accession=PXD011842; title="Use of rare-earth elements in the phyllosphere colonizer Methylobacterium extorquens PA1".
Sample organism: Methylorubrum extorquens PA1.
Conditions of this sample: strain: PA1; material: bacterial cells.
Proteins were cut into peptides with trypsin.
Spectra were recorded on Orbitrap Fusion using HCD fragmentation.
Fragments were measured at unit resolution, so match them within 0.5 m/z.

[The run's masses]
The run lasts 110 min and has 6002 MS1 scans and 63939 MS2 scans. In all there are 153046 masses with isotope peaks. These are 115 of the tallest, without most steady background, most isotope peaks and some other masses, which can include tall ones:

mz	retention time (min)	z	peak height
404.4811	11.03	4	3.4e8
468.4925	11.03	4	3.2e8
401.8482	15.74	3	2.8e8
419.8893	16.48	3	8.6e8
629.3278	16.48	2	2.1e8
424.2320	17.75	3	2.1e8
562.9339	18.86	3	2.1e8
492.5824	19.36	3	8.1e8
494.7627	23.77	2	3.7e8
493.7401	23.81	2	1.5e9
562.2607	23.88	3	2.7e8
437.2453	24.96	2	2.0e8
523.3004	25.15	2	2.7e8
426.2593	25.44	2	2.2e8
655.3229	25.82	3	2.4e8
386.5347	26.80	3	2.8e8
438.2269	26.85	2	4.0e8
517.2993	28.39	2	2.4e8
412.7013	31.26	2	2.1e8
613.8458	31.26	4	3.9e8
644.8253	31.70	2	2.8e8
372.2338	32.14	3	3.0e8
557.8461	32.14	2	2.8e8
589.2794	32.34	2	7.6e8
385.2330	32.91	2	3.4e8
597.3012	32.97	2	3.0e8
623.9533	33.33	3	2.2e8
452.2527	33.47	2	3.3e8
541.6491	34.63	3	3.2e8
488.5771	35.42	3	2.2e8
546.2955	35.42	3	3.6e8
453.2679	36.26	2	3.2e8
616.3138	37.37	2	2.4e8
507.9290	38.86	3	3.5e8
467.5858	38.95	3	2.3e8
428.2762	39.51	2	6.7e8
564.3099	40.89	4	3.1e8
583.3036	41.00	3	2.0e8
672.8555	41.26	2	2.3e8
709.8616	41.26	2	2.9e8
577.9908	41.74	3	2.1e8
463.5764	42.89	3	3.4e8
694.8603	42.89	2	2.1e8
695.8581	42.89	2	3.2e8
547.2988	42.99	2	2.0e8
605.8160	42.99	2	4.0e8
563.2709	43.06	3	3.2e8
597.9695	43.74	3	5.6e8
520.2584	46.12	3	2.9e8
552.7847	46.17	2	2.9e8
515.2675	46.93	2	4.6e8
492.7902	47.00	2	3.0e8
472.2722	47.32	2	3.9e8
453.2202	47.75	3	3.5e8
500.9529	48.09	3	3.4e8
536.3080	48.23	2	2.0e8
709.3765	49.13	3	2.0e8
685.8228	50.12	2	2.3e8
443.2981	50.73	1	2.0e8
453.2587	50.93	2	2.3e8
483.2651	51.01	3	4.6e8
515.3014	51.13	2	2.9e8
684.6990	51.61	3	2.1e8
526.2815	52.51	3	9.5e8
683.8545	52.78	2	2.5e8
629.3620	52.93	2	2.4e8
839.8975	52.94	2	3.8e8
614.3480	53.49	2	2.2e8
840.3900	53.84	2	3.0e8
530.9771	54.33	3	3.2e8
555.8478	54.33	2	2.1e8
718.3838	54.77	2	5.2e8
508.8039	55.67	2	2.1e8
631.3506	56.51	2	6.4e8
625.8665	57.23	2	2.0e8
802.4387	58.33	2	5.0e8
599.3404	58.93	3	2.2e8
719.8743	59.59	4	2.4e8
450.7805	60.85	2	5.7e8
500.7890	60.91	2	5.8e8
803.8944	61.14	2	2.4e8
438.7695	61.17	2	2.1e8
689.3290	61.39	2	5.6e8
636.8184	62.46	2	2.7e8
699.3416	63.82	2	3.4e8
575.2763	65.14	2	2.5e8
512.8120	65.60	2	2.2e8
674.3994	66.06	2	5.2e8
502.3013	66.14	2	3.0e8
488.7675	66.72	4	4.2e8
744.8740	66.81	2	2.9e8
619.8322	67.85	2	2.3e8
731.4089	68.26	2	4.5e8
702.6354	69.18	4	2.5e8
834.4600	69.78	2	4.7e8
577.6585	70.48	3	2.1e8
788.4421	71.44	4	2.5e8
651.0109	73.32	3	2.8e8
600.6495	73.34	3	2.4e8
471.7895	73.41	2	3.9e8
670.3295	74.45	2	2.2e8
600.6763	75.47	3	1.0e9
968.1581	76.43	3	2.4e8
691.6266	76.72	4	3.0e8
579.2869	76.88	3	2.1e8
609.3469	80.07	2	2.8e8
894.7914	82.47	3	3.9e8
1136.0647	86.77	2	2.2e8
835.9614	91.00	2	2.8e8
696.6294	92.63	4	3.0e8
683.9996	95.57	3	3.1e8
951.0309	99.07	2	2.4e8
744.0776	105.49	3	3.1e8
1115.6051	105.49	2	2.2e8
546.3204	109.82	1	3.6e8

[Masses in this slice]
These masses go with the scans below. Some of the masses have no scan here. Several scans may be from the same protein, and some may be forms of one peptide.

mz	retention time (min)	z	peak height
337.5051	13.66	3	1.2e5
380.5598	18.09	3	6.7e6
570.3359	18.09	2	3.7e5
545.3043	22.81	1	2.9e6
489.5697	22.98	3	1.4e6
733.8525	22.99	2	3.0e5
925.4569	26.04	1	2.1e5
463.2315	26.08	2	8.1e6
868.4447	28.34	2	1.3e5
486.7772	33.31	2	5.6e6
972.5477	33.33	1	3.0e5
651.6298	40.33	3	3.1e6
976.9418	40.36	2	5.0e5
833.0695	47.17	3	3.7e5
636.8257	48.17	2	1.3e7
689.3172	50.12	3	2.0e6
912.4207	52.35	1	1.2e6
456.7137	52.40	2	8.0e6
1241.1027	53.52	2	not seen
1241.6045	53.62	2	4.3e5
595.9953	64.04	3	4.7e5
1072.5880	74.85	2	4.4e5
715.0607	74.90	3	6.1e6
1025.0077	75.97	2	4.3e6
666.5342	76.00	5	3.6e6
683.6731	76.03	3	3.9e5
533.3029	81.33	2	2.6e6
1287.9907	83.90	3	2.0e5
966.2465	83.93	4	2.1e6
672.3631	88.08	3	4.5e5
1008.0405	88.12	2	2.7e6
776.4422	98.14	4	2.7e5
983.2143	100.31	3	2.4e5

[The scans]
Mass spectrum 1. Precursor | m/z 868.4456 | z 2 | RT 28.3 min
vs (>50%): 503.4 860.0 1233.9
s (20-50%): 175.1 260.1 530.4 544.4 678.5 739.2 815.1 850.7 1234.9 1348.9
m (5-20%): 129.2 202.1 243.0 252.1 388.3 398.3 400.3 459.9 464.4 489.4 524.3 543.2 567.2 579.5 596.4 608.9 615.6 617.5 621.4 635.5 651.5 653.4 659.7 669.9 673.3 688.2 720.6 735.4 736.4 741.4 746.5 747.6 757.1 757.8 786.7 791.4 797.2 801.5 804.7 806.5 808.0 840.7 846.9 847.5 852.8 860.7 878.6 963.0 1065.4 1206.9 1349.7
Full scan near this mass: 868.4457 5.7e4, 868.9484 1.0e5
What each peak is: y10 1233.9, b4 503.4, y12²⁺ 739.2, y11 1348.9, b2 260.1, y10 M+1 1234.9, y1 175.1, y4 530.4, y6 746.5, b3 388.3, y10²⁺ 617.5, b2-NH3 243.0, y6 M+1 747.6, y11 M+1 1349.7, y3-H2O 398.3
Putative peptide: MQKDPNYLTDNKIR - high
Protein: L,D-transpeptidase family protein (KEC54_08040, A0A1P8QIM4, Methylorubrum extorquens)

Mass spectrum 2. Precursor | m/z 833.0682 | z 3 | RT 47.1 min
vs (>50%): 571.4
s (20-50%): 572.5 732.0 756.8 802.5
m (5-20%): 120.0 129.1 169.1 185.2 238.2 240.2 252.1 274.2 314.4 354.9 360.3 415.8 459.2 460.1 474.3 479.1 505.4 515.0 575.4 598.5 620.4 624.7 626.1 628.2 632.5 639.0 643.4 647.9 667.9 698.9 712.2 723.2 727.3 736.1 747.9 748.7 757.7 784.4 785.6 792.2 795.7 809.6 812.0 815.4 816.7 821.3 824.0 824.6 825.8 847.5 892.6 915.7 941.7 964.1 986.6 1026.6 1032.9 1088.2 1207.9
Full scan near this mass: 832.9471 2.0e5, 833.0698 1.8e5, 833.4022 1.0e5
What each peak is: y5 571.4, b15²⁺ 756.8, y5 M+1 572.5, b8 809.6, b16²⁺ 792.2, y8 915.7, b14-H2O²⁺ 712.2, b19²⁺ 964.1, y9 986.6, y4 474.3, b10-NH3 1026.6, b9²⁺ 479.1, b5-H2O 505.4
Putative peptide: HGLSQTGQM(+15.99)SPATQAAMNVPAEVR - fairly high
Protein: L,D-transpeptidase family protein (KEC54_08040, A0A1P8QIM4, Methylorubrum extorquens)

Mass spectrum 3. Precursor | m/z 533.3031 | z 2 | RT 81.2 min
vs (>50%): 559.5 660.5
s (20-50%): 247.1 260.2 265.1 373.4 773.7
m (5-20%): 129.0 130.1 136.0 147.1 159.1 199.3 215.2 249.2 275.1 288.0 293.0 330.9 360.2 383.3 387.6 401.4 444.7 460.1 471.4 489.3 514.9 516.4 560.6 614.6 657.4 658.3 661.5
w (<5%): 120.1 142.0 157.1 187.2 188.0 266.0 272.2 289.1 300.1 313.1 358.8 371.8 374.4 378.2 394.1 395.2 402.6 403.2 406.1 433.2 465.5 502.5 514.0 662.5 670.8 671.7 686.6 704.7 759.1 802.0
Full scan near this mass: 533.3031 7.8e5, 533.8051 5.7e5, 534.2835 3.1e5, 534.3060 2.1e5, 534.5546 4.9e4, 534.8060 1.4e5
What each peak is: y5 660.5, y4 559.5, y6 773.7, a2 265.1, y2 260.2, y3 373.4, y1 147.1, y5 M+1 661.5, y1-NH3 130.1, b4-H2O 489.3, Imm-Y 136.0, y4 M+1 560.6, y5²⁺ 330.9, b2 293.0, Imm-W 159.1, b2-H2O 275.1, y3 M+1 374.4
Putative peptide: EYITWLLK - high
Protein: L,D-transpeptidase family protein (KEC54_08040, A0A1P8QIM4, Methylorubrum extorquens)

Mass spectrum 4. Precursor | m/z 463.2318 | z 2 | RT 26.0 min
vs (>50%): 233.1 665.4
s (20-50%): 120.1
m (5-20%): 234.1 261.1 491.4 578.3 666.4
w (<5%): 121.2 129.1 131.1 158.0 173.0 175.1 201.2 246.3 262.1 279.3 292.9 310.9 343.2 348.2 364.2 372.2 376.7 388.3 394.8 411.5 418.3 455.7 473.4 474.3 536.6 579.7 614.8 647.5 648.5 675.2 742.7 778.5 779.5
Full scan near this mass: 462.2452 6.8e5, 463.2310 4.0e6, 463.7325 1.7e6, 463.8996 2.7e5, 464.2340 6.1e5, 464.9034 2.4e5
What each peak is: y6 665.4, a2 233.1, y6 M+1 666.4, b2 261.1, y5 578.3, y4 491.4, y1 175.1, y6-H2O 647.5, y6-H2O M+1 648.5
Putative peptide: FISSGC(+57.02)VR - high
Protein: L,D-transpeptidase family protein (KEC54_08040, A0A1P8QIM4, Methylorubrum extorquens)

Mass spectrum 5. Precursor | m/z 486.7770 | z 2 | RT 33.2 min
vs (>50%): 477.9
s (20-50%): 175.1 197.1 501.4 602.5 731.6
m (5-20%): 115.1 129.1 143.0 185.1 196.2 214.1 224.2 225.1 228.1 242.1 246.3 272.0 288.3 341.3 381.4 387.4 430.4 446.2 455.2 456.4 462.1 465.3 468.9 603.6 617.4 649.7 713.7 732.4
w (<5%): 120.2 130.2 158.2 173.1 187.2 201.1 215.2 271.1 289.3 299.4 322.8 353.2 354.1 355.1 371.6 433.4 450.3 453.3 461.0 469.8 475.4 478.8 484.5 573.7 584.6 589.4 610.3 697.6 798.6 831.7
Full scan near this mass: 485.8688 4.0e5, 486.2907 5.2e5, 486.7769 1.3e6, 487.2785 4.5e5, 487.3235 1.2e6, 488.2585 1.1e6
What each peak is: parent-H2O²⁺ 477.9, y6 731.6, y1 175.1, y5 602.5, y4 501.4, b2-NH3 225.1, b2 242.1, y2 288.3, y3 387.4, a2 214.1, y6 M+1 732.4, b2-H2O 224.2, y5 M+1 603.6, b4-NH3 455.2, b3-NH3 354.1, b3-H2O 353.2, y4-NH3 484.5, b7 798.6, y1-NH3 158.2
Putative peptide: QLETNVIR - high
Protein: L,D-transpeptidase family protein (KEC54_08040, A0A1P8QIM4, Methylorubrum extorquens)

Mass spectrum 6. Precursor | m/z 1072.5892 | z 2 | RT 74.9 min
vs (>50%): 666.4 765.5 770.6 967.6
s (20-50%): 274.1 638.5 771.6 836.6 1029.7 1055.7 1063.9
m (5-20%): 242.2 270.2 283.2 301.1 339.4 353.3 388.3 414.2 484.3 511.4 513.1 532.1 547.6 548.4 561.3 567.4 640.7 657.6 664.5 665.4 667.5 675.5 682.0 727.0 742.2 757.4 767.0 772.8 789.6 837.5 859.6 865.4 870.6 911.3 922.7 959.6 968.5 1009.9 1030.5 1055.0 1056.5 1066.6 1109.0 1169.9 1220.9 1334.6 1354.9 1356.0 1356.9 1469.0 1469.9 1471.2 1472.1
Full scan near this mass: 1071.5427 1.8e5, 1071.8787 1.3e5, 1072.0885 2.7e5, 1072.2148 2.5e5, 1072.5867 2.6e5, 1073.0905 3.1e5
What each peak is: y7 770.6, y12 1354.9, y12 M+1 1356.0, b3-H2O 283.2, b3 301.1, b4 414.2, y13 1469.0, b5-NH3 511.4, b6 675.5, a9 959.6, b6-H2O 657.6, y13 M+1 1469.9, b7 789.6
Putative peptide: ATQINFNPTWTVPASIVRK selected as M+1 - medium
Protein: L,D-transpeptidase family protein (KEC54_08040, A0A1P8QIM4, Methylorubrum extorquens), if the peptide is right

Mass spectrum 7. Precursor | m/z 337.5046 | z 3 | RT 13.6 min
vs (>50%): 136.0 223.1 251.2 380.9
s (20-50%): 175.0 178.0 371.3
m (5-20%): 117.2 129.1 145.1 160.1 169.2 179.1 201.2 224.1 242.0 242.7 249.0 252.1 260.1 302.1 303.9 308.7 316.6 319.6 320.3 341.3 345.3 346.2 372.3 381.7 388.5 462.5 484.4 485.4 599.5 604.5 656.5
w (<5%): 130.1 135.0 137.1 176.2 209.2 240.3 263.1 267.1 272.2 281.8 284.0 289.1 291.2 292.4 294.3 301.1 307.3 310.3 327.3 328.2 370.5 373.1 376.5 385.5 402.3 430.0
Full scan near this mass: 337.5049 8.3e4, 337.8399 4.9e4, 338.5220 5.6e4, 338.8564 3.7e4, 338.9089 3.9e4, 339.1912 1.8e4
What each peak is: a2 223.1, b2 or y4²⁺ 251.2, y7²⁺ 380.9, Imm-Y 136.0, y3-NH3 371.3, y1 175.0, y5²⁺ or y8³⁺ 308.7, y8²⁺ 462.5, y4-NH3 484.4, y3-NH3 M+1 372.3, y3 388.5
Putative peptide: SYSGDLGRR - fairly high
Protein: L,D-transpeptidase family protein (KEC54_08040, A0A1P8QIM4, Methylorubrum extorquens)

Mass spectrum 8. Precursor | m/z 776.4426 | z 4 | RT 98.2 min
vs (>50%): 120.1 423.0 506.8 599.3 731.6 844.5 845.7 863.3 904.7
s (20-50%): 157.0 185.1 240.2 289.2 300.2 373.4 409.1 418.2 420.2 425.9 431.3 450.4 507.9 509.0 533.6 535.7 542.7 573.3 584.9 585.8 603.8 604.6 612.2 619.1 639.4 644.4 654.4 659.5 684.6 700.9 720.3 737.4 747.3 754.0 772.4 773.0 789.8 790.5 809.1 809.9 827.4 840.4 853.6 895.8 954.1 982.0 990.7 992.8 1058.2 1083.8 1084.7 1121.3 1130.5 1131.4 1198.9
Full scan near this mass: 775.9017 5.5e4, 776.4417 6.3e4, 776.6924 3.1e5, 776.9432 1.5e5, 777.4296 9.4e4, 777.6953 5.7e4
What each peak is: b7 844.5, b6 731.6, y18²⁺ 904.7, b9²⁺ 506.8, b7 M+1 845.7, y26³⁺ 863.3, b11²⁺ or b5-H2O 599.3, Imm-F 120.1, b7²⁺ 423.0, y19²⁺ 954.1, y23³⁺ 754.0, y17²⁺ 840.4, y23²⁺ 1130.5, y18³⁺ 603.8, y16²⁺ 789.8, y5 431.3, b10²⁺ 542.7, y13²⁺ 619.1, y18-H2O²⁺ 895.8, y7 639.4, y23-H2O²⁺ 1121.3, y9 853.6, b10 1083.8, b7-NH3 827.4
Putative peptide: RFVITNIPAALVQTVENGQVVTLHAAGVGK - fairly high
Protein: L,D-transpeptidase family protein (KEC54_08040, A0A1P8QIM4, Methylorubrum extorquens)

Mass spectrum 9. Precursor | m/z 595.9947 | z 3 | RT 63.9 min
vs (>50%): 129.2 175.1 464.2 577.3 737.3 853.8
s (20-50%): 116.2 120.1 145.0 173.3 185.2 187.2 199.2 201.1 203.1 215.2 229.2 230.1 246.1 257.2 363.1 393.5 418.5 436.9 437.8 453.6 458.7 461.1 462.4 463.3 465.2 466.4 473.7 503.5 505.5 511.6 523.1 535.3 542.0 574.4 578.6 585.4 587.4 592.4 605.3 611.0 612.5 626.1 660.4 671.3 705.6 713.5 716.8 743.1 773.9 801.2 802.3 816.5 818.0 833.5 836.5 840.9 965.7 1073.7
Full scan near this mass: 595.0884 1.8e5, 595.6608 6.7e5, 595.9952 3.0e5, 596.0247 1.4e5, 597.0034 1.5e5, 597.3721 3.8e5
What each peak is: -
Putative peptide: no confident match

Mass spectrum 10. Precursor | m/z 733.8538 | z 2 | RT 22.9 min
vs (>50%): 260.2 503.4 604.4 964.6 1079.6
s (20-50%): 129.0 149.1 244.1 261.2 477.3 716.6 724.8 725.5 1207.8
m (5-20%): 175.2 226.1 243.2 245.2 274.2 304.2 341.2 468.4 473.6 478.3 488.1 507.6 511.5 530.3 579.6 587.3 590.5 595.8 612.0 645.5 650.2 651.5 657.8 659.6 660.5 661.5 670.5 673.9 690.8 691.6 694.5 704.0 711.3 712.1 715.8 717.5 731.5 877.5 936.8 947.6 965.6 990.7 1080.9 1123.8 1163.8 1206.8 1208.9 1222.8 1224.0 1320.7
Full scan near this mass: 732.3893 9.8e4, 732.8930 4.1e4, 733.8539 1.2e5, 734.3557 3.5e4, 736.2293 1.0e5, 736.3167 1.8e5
Relative to scan 1, this peptide measures about 269.18 Da lighter. The peaks in common include that scan's b2 and b4. Moved by the same mass, divided by the ion's charge: that scan's y6 to 477.3 (y4 here), y10 to 964.6 (y8 here), y11 to 1079.6 (y9 here), y12²⁺ to 604.4 (y10²⁺ here).
What each peak is: y8 964.6, b2 260.2, y10²⁺ 604.4, y9 1079.6, b4 503.4, y10 1207.8, y4 477.3, parent-H2O²⁺ 724.8, b10 1206.8, y5 590.5, b2-NH3 or y2-H2O 243.2, y8 M+1 965.6, b7 877.5, y8-NH3 947.6, b8 990.7, y10 M+1 1208.9, y11-H2O²⁺ 659.6, y4 M+1 478.3, b11 1320.7
Putative peptide: MQKDPNYLTDNK - high
Protein: L,D-transpeptidase family protein (KEC54_08040, A0A1P8QIM4, Methylorubrum extorquens)

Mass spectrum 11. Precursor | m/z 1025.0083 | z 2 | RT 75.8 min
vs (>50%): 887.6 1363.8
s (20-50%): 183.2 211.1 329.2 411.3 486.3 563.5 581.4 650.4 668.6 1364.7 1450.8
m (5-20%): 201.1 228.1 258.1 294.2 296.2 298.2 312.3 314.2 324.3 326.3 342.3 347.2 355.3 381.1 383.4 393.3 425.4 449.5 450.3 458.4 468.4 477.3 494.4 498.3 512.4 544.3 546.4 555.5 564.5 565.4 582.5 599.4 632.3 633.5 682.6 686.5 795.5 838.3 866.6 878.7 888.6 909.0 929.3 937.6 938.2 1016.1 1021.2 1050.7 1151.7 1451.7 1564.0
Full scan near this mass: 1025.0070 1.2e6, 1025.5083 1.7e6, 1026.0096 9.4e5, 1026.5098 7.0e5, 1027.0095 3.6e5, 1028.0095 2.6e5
What each peak is: y17²⁺ 887.6, y13 1363.8, b6-H2O 581.4, y14 1450.8, b7-H2O 668.6, y3-H2O 329.2, b5 486.3, y13 M+1 1364.7, a5 458.4, b6 599.4, y18-H2O²⁺ 929.3, b7 686.5, y18²⁺ 938.2, b5-H2O 468.4, y9 937.6, y15 1564.0, y17-H2O²⁺ 878.7, y3 347.2, b3-H2O or y2-H2O 258.1, y7 795.5, y14 M+1 1451.7, y5 565.4, y13²⁺ 682.6, parent-H2O²⁺ 1016.1, y11 1151.7, y8 866.6, b6-H2O M+1 582.5, b4-H2O 355.3, y10 1050.7
Putative peptide: SSTPILSPDTIAATESMAEK - high
Protein: L,D-transpeptidase family protein (KEC54_08040, A0A1P8QIM4, Methylorubrum extorquens)

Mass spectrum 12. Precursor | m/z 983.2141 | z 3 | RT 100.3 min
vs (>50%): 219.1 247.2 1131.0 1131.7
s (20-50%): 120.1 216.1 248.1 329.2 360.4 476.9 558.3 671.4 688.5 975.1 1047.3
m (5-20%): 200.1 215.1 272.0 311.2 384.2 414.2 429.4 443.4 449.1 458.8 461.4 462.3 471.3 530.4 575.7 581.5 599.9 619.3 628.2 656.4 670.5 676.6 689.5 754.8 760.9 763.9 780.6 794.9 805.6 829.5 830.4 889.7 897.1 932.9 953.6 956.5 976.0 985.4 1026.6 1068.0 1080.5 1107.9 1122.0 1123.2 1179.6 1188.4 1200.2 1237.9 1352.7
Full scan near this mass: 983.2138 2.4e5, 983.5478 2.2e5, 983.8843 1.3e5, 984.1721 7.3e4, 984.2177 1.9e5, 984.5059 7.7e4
What each peak is: y23²⁺ 1131.0, b2 247.2, a2 219.1, b6 688.5, y4 or b3 360.4, b6-NH3 671.4, y10²⁺ 476.9, b5-NH3 558.3, b6 M+1 689.5, b6-H2O 670.5, b4 461.4, b4-H2O 443.4, y14²⁺ 676.6, y12 1179.6
Putative peptide: FVITNIPAALVQTVEN(+0.98)GQVVTLHAAGVGK - medium; else FVITNIPAALVQTVENGQ(+0.98)VVTLHAAGVGK - very low
Same sequence; the site is what is uncertain.
Protein: L,D-transpeptidase family protein (KEC54_08040, A0A1P8QIM4, Methylorubrum extorquens), if the peptide is right

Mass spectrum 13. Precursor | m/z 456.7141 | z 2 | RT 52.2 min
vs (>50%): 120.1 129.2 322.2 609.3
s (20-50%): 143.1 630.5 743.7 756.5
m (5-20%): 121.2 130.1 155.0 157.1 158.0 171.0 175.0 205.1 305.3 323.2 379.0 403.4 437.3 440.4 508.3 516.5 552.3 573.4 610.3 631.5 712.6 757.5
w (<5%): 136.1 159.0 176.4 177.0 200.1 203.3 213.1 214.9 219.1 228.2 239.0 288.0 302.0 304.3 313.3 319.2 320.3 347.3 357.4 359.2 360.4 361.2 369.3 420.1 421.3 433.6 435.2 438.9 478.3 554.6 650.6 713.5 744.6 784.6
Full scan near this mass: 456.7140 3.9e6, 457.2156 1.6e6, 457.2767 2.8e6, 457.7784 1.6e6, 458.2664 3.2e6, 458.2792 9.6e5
What each peak is: Imm-F 120.1, y2 322.2, a2 129.2, y5 609.3, y6 756.5, b2 157.1, y5 M+1 610.3, y1 175.0, y3 437.3, y6 M+1 757.5, y4 552.3, b6-H2O 573.4, b4 361.2
Putative peptide: GVFGDDFR - high
Protein: L,D-transpeptidase family protein (KEC54_08040, A0A1P8QIM4, Methylorubrum extorquens)

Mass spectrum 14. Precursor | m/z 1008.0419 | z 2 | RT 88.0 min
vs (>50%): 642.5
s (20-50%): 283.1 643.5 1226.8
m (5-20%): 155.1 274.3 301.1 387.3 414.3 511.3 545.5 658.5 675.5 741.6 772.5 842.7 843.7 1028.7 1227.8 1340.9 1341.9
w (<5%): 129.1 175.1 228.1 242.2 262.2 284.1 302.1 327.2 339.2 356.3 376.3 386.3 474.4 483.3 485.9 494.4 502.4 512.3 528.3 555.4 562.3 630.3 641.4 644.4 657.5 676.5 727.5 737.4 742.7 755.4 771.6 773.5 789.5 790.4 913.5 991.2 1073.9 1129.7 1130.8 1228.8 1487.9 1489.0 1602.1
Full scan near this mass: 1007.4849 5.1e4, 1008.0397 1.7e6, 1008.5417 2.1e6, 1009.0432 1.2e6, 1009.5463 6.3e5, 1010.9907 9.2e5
What each peak is: y6 642.5, y6 M+1 643.5, y11 1226.8, b3 301.1, y11 M+1 1227.8, y8 842.7, y7 741.6, b4 414.3, b6 675.5, y12 1340.9, y12 M+1 1341.9, y8 M+1 843.7, b6-NH3 658.5, b5-NH3 511.3, y3 387.3, b7-NH3 772.5, y2 274.3, y5 545.5, y9 1028.7, b7 789.5, y1 175.1, y7 M+1 742.7, a4 386.3, b5 528.3, y10 1129.7, b6-H2O 657.5, y4 474.4, b6 M+1 676.5, b7 M+1 790.4, b7-H2O 771.6, b7-NH3 M+1 773.5, y10 M+1 1130.8, y13 1487.9
Putative peptide: ATQINFNPTWTVPASIVR - high
Protein: L,D-transpeptidase family protein (KEC54_08040, A0A1P8QIM4, Methylorubrum extorquens)

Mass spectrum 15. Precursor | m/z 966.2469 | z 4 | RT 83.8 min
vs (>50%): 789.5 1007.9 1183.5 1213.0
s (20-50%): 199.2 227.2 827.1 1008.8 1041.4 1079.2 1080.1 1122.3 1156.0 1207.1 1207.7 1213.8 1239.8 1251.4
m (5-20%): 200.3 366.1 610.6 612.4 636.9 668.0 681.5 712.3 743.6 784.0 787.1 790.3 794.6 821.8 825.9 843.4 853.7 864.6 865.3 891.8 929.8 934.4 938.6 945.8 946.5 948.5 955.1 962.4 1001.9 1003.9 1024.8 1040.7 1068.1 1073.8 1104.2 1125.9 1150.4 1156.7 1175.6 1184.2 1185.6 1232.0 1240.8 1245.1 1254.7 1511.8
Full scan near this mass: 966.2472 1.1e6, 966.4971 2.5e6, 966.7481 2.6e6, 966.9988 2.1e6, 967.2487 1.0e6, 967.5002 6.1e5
What each peak is: y26³⁺ 1007.9, y21³⁺ 789.5, y21²⁺ 1183.5, y32³⁺ 1213.0, y22³⁺ 827.1, y30³⁺ 1156.0, y28³⁺ 1079.2, a2 199.2, b2 227.2, y29³⁺ 1122.3, y22²⁺ 1239.8, y23³⁺ 864.6, y25³⁺ 945.8, y27³⁺ 1040.7, y6 681.5, b11-NH3 1254.7, y7 794.6
Putative peptide: ILGNTEDVWNEILPNQTGRPYKPTTMVLYQGGTR - fairly high
Protein: Zinc metallopeptidase (KEC54_23785, A0A1P8QPA7, Methylorubrum extorquens)

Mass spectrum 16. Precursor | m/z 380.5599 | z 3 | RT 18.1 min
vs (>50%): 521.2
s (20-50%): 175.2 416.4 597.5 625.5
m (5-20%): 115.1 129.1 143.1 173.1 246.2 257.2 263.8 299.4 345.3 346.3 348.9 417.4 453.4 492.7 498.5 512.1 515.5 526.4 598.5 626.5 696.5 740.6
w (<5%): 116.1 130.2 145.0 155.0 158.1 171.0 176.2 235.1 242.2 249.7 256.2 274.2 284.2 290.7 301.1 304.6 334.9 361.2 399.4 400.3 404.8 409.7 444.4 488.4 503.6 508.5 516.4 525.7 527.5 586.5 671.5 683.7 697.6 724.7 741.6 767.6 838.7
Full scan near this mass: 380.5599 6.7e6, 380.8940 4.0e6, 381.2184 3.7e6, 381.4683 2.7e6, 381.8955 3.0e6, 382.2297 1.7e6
What each peak is: y11²⁺ 521.2, y4 416.4, y1 175.2, b7 625.5, y3 345.3, y10²⁺ 492.7, a2 129.1, y4 M+1 417.4, b7 M+1 626.5, y8 740.6, y5 515.5, y2 274.2, y8 M+1 741.6, y6 586.5, y7 683.7, b8 724.7
Putative peptide: VGSRGPAVAAVR - high
Protein: L,D-transpeptidase family protein (KEC54_08040, A0A1P8QIM4, Methylorubrum extorquens)

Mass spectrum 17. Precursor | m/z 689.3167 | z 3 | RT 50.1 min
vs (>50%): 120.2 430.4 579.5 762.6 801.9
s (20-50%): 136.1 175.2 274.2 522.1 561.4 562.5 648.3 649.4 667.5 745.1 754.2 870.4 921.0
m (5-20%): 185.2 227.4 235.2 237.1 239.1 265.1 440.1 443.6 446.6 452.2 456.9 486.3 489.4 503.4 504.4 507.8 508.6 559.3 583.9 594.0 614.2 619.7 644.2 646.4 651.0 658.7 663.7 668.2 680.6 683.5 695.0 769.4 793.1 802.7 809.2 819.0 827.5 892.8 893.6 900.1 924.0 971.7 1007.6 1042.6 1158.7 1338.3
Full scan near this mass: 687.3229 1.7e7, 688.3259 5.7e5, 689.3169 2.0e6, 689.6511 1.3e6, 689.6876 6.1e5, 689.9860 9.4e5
What each peak is: y4 430.4, Imm-F 120.2, b10²⁺ 579.5, y7 762.6, y5 561.4, y6 648.3, Imm-Y 136.1, y1 175.2, y2 274.2, y6 M+1 649.4, b9²⁺ 522.1, y5 M+1 562.5, b8 971.7, a2 237.1, b9 1042.6, b6 827.5, parent-H2O³⁺ 683.5, b2 265.1, b8²⁺ 486.3, b14²⁺ 819.0
Putative peptide: YTYRQDSGADFNSMGVVR - high
Protein: L,D-transpeptidase family protein (KEC54_08040, A0A1P8QIM4, Methylorubrum extorquens)

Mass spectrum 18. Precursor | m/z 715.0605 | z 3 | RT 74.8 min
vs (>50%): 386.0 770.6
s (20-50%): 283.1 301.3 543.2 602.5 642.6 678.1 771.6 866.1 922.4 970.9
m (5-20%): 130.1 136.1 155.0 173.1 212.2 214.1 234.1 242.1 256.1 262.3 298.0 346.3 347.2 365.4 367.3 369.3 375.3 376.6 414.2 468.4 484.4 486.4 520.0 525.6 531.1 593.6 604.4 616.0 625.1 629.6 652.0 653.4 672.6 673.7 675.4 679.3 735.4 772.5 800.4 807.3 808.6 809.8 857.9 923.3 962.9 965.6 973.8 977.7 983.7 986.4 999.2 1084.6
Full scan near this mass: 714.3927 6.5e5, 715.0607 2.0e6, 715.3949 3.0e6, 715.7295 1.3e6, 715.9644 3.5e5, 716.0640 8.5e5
Compared with scan 14, the neutral mass is about 128.09 Da heavier. The peaks in common include scan 14's b3 and b6. Shifted by that mass: scan 14's y4 to 602.5 (y5 here), y5 to 673.7 (y6 here), y6 to 770.6 (y7 here).
What each peak is: y7 770.6, y7²⁺ 386.0, y16²⁺ 922.4, y12²⁺ 678.1, b3 301.3, y5 602.5, y6 673.7, b2 173.1, y14²⁺ 808.6, b18²⁺ 999.2, y13²⁺ 735.4, b6 675.4, y17²⁺ 986.4, y11²⁺ 629.6
Putative peptide: ATQINFNPTWTVPASIVRK - high
Protein: L,D-transpeptidase family protein (KEC54_08040, A0A1P8QIM4, Methylorubrum extorquens)

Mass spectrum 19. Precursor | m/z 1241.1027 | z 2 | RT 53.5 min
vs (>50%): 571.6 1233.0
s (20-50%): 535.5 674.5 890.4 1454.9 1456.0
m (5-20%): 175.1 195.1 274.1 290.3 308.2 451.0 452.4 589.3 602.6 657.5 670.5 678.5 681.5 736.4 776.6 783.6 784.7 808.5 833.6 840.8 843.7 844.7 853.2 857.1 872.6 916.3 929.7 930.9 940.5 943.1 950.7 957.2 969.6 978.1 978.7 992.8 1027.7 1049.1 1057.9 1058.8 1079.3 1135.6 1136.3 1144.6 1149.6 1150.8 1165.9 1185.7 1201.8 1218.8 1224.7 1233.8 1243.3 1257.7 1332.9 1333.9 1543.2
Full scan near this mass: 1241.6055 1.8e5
What each peak is: y5 571.6, y14 1454.9, b9 940.5, b3 308.2, b3-H2O 290.3, y9-NH3 969.6, b7 681.5, y1 175.1, b10 1027.7, b2 195.1, y11 1185.7, y18²⁺ 929.7, y6 670.5
Putative peptide: HGLSQTGQMSPATQAAMNVPAEVR - high
Protein: L,D-transpeptidase family protein (KEC54_08040, A0A1P8QIM4, Methylorubrum extorquens)

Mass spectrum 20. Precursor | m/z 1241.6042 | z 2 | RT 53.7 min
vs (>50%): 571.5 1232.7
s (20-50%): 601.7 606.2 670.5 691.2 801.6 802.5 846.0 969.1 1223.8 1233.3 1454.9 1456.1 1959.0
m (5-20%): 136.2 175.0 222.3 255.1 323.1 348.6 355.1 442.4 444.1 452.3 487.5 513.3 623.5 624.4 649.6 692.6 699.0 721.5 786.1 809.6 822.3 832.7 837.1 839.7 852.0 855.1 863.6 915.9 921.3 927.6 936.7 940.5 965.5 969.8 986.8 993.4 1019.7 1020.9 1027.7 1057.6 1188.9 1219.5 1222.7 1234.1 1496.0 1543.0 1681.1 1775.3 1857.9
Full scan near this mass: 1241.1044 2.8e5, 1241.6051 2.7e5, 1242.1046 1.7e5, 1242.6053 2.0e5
What each peak is: y5 571.5, y14 M+1 1456.1, y14 1454.9, b6-H2O 606.2, y19 1959.0, y6 670.5, b6 624.4, y18 1857.9, b10 1027.7, b9 940.5, b15 1496.0, y1 175.0, b8 809.6, y9 986.8, y10 1057.6, y16²⁺ 837.1
Putative peptide: HGLSQTGQMSPATQAAMNVPAEVR selected as M+1 - fairly high
Protein: L,D-transpeptidase family protein (KEC54_08040, A0A1P8QIM4, Methylorubrum extorquens)

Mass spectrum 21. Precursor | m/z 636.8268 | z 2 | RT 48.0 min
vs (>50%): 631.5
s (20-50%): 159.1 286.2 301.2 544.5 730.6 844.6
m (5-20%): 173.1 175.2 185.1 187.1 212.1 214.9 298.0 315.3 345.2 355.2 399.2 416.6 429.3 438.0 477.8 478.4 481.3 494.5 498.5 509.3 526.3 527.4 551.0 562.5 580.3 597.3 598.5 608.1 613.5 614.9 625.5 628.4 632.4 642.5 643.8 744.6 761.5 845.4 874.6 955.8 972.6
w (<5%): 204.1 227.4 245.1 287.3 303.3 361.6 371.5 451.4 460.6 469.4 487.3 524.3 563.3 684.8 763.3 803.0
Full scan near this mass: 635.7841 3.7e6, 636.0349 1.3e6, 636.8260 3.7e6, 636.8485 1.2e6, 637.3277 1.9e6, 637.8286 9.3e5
What each peak is: y7 631.5, Imm-W 159.1, y6 544.5, y9 844.6, y8 730.6, b3 301.2, y7 M+1 632.4, y9 M+1 845.4, b6 642.5, y10 972.6, b5-NH3 526.3, y3 345.2, b6-NH3 625.5, b4 429.3, y7-H2O 613.5, y1 175.2, y5-H2O 469.4
Putative peptide: GGWQNVSGAAGLR - high
Protein: L,D-transpeptidase family protein (KEC54_08040, A0A1P8QIM4, Methylorubrum extorquens)

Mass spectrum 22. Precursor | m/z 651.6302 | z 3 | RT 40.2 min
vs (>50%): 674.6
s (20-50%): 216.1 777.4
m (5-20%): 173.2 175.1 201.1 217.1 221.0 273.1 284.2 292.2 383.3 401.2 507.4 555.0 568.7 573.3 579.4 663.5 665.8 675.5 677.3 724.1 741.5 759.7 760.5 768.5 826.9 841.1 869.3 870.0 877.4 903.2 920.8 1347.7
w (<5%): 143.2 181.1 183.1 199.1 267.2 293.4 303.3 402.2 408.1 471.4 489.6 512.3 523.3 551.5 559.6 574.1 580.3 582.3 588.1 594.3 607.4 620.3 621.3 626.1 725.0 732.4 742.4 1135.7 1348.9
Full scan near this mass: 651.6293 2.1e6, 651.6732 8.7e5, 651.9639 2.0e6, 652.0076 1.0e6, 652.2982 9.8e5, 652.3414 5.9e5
What each peak is: y12²⁺ or b13²⁺ 674.6, b2 216.1, y13²⁺ 724.1, y6 663.5, b3 273.1, y14²⁺ 759.7, y10²⁺ or b11-H2O²⁺ 568.7, y1 175.1, y15²⁺ 841.1, b5 507.4, y11²⁺ 626.1, y2 303.3, b2-NH3 199.1
Putative peptide: SQGYAVPDSFTHGSSEQR - high
Protein: Zinc metallopeptidase (KEC54_23785, A0A1P8QPA7, Methylorubrum extorquens)

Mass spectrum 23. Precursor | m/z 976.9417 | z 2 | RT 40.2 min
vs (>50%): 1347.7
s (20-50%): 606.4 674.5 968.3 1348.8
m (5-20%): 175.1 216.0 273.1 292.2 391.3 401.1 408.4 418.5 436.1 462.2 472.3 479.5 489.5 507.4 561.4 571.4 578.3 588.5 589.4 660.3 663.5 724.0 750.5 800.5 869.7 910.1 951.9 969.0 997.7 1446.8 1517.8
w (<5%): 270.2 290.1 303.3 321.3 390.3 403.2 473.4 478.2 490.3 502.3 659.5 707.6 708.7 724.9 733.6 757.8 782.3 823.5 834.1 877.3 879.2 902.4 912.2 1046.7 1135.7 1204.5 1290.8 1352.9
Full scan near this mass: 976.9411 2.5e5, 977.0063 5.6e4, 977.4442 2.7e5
The same neutral mass as scan 22, in a different charge state and at about the same time. Shared peaks include scan 22's b2, b3, b5, y1, y2, y6 and y13²⁺.
What each peak is: y12 1347.7, y12²⁺ or b13²⁺ 674.5, parent-H2O²⁺ 968.3, y5 or b6 606.4, y12 M+1 1348.8, b5 507.4, b6-H2O 588.5, b5-H2O 489.5, a6 578.3, y13²⁺ 724.0, b2 216.0, y16²⁺ 869.7, y1 175.1, b3 273.1, y6 663.5, y13 1446.8, a4 408.4, y14 1517.8, a5 479.5, y4-NH3 502.3, y2 303.3, b12 1290.8
Putative peptide: SQGYAVPDSFTHGSSEQR - high
Protein: Zinc metallopeptidase (KEC54_23785, A0A1P8QPA7, Methylorubrum extorquens)

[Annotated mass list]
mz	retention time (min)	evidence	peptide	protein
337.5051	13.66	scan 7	SYSGDLGRR	L,D-transpeptidase family protein (A0A1P8QIM4)
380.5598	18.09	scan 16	VGSRGPAVAAVR	L,D-transpeptidase family protein (A0A1P8QIM4)
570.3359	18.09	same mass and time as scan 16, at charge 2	VGSRGPAVAAVR	L,D-transpeptidase family protein (A0A1P8QIM4)
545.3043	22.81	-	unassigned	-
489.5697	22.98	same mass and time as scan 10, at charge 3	MQKDPNYLTDNK	L,D-transpeptidase family protein (A0A1P8QIM4)
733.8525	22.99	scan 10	MQKDPNYLTDNK	L,D-transpeptidase family protein (A0A1P8QIM4)
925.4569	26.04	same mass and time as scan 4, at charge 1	FISSGC(+57.02)VR	L,D-transpeptidase family protein (A0A1P8QIM4)
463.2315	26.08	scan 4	FISSGC(+57.02)VR	L,D-transpeptidase family protein (A0A1P8QIM4)
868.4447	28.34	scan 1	MQKDPNYLTDNKIR	L,D-transpeptidase family protein (A0A1P8QIM4)
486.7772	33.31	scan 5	QLETNVIR	L,D-transpeptidase family protein (A0A1P8QIM4)
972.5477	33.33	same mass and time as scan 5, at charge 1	QLETNVIR	L,D-transpeptidase family protein (A0A1P8QIM4)
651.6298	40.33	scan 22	SQGYAVPDSFTHGSSEQR	Zinc metallopeptidase (A0A1P8QPA7)
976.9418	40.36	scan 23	SQGYAVPDSFTHGSSEQR	Zinc metallopeptidase (A0A1P8QPA7)
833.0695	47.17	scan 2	HGLSQTGQM(+15.99)SPATQAAMNVPAEVR	L,D-transpeptidase family protein (A0A1P8QIM4)
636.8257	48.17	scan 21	GGWQNVSGAAGLR	L,D-transpeptidase family protein (A0A1P8QIM4)
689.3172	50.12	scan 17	YTYRQDSGADFNSMGVVR	L,D-transpeptidase family protein (A0A1P8QIM4)
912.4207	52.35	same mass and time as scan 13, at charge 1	GVFGDDFR	L,D-transpeptidase family protein (A0A1P8QIM4)
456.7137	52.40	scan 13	GVFGDDFR	L,D-transpeptidase family protein (A0A1P8QIM4)
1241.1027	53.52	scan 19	HGLSQTGQMSPATQAAMNVPAEVR	L,D-transpeptidase family protein (A0A1P8QIM4)
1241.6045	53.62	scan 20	HGLSQTGQMSPATQAAMNVPAEVR selected as M+1	L,D-transpeptidase family protein (A0A1P8QIM4)
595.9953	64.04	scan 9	unassigned	-
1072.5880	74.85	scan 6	ATQINFNPTWTVPASIVRK selected as M+1 (uncertain)	L,D-transpeptidase family protein (A0A1P8QIM4), if the peptide is right
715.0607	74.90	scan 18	ATQINFNPTWTVPASIVRK	L,D-transpeptidase family protein (A0A1P8QIM4)
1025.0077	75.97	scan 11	SSTPILSPDTIAATESMAEK	L,D-transpeptidase family protein (A0A1P8QIM4)
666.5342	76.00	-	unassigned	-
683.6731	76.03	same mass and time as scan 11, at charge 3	SSTPILSPDTIAATESMAEK	L,D-transpeptidase family protein (A0A1P8QIM4)
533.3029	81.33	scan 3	EYITWLLK	L,D-transpeptidase family protein (A0A1P8QIM4)
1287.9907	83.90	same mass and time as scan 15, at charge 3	ILGNTEDVWNEILPNQTGRPYKPTTMVLYQGGTR	Zinc metallopeptidase (A0A1P8QPA7)
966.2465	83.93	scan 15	ILGNTEDVWNEILPNQTGRPYKPTTMVLYQGGTR	Zinc metallopeptidase (A0A1P8QPA7)
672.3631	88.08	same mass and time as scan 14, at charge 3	ATQINFNPTWTVPASIVR	L,D-transpeptidase family protein (A0A1P8QIM4)
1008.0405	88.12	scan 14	ATQINFNPTWTVPASIVR	L,D-transpeptidase family protein (A0A1P8QIM4)
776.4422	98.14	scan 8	RFVITNIPAALVQTVENGQVVTLHAAGVGK	L,D-transpeptidase family protein (A0A1P8QIM4)
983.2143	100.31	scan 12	FVITNIPAALVQTVEN(+0.98)GQVVTLHAAGVGK (uncertain)	L,D-transpeptidase family protein (A0A1P8QIM4), if the peptide is right

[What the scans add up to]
- Scans 1, 2, 3, 4, 5, 7, 8, 10, 11, 13, 14, 16, 17, 18, 19, 20 and 21: 15 peptides of L,D-transpeptidase family protein (KEC54_08040, A0A1P8QIM4, Methylorubrum extorquens). These scans cover residues 54-73, 81-105, 139-162, 165-172, 175-212, 224-242, 248-261, 284-301, 319-334 and 340-347 of its 434 residues. Scans 6 and 12 may belong here too.
- Scans 15, 22 and 23: 2 peptides of Zinc metallopeptidase (KEC54_23785, A0A1P8QPA7, Methylorubrum extorquens). These scans cover residues 96-129 and 260-277 of its 301 residues.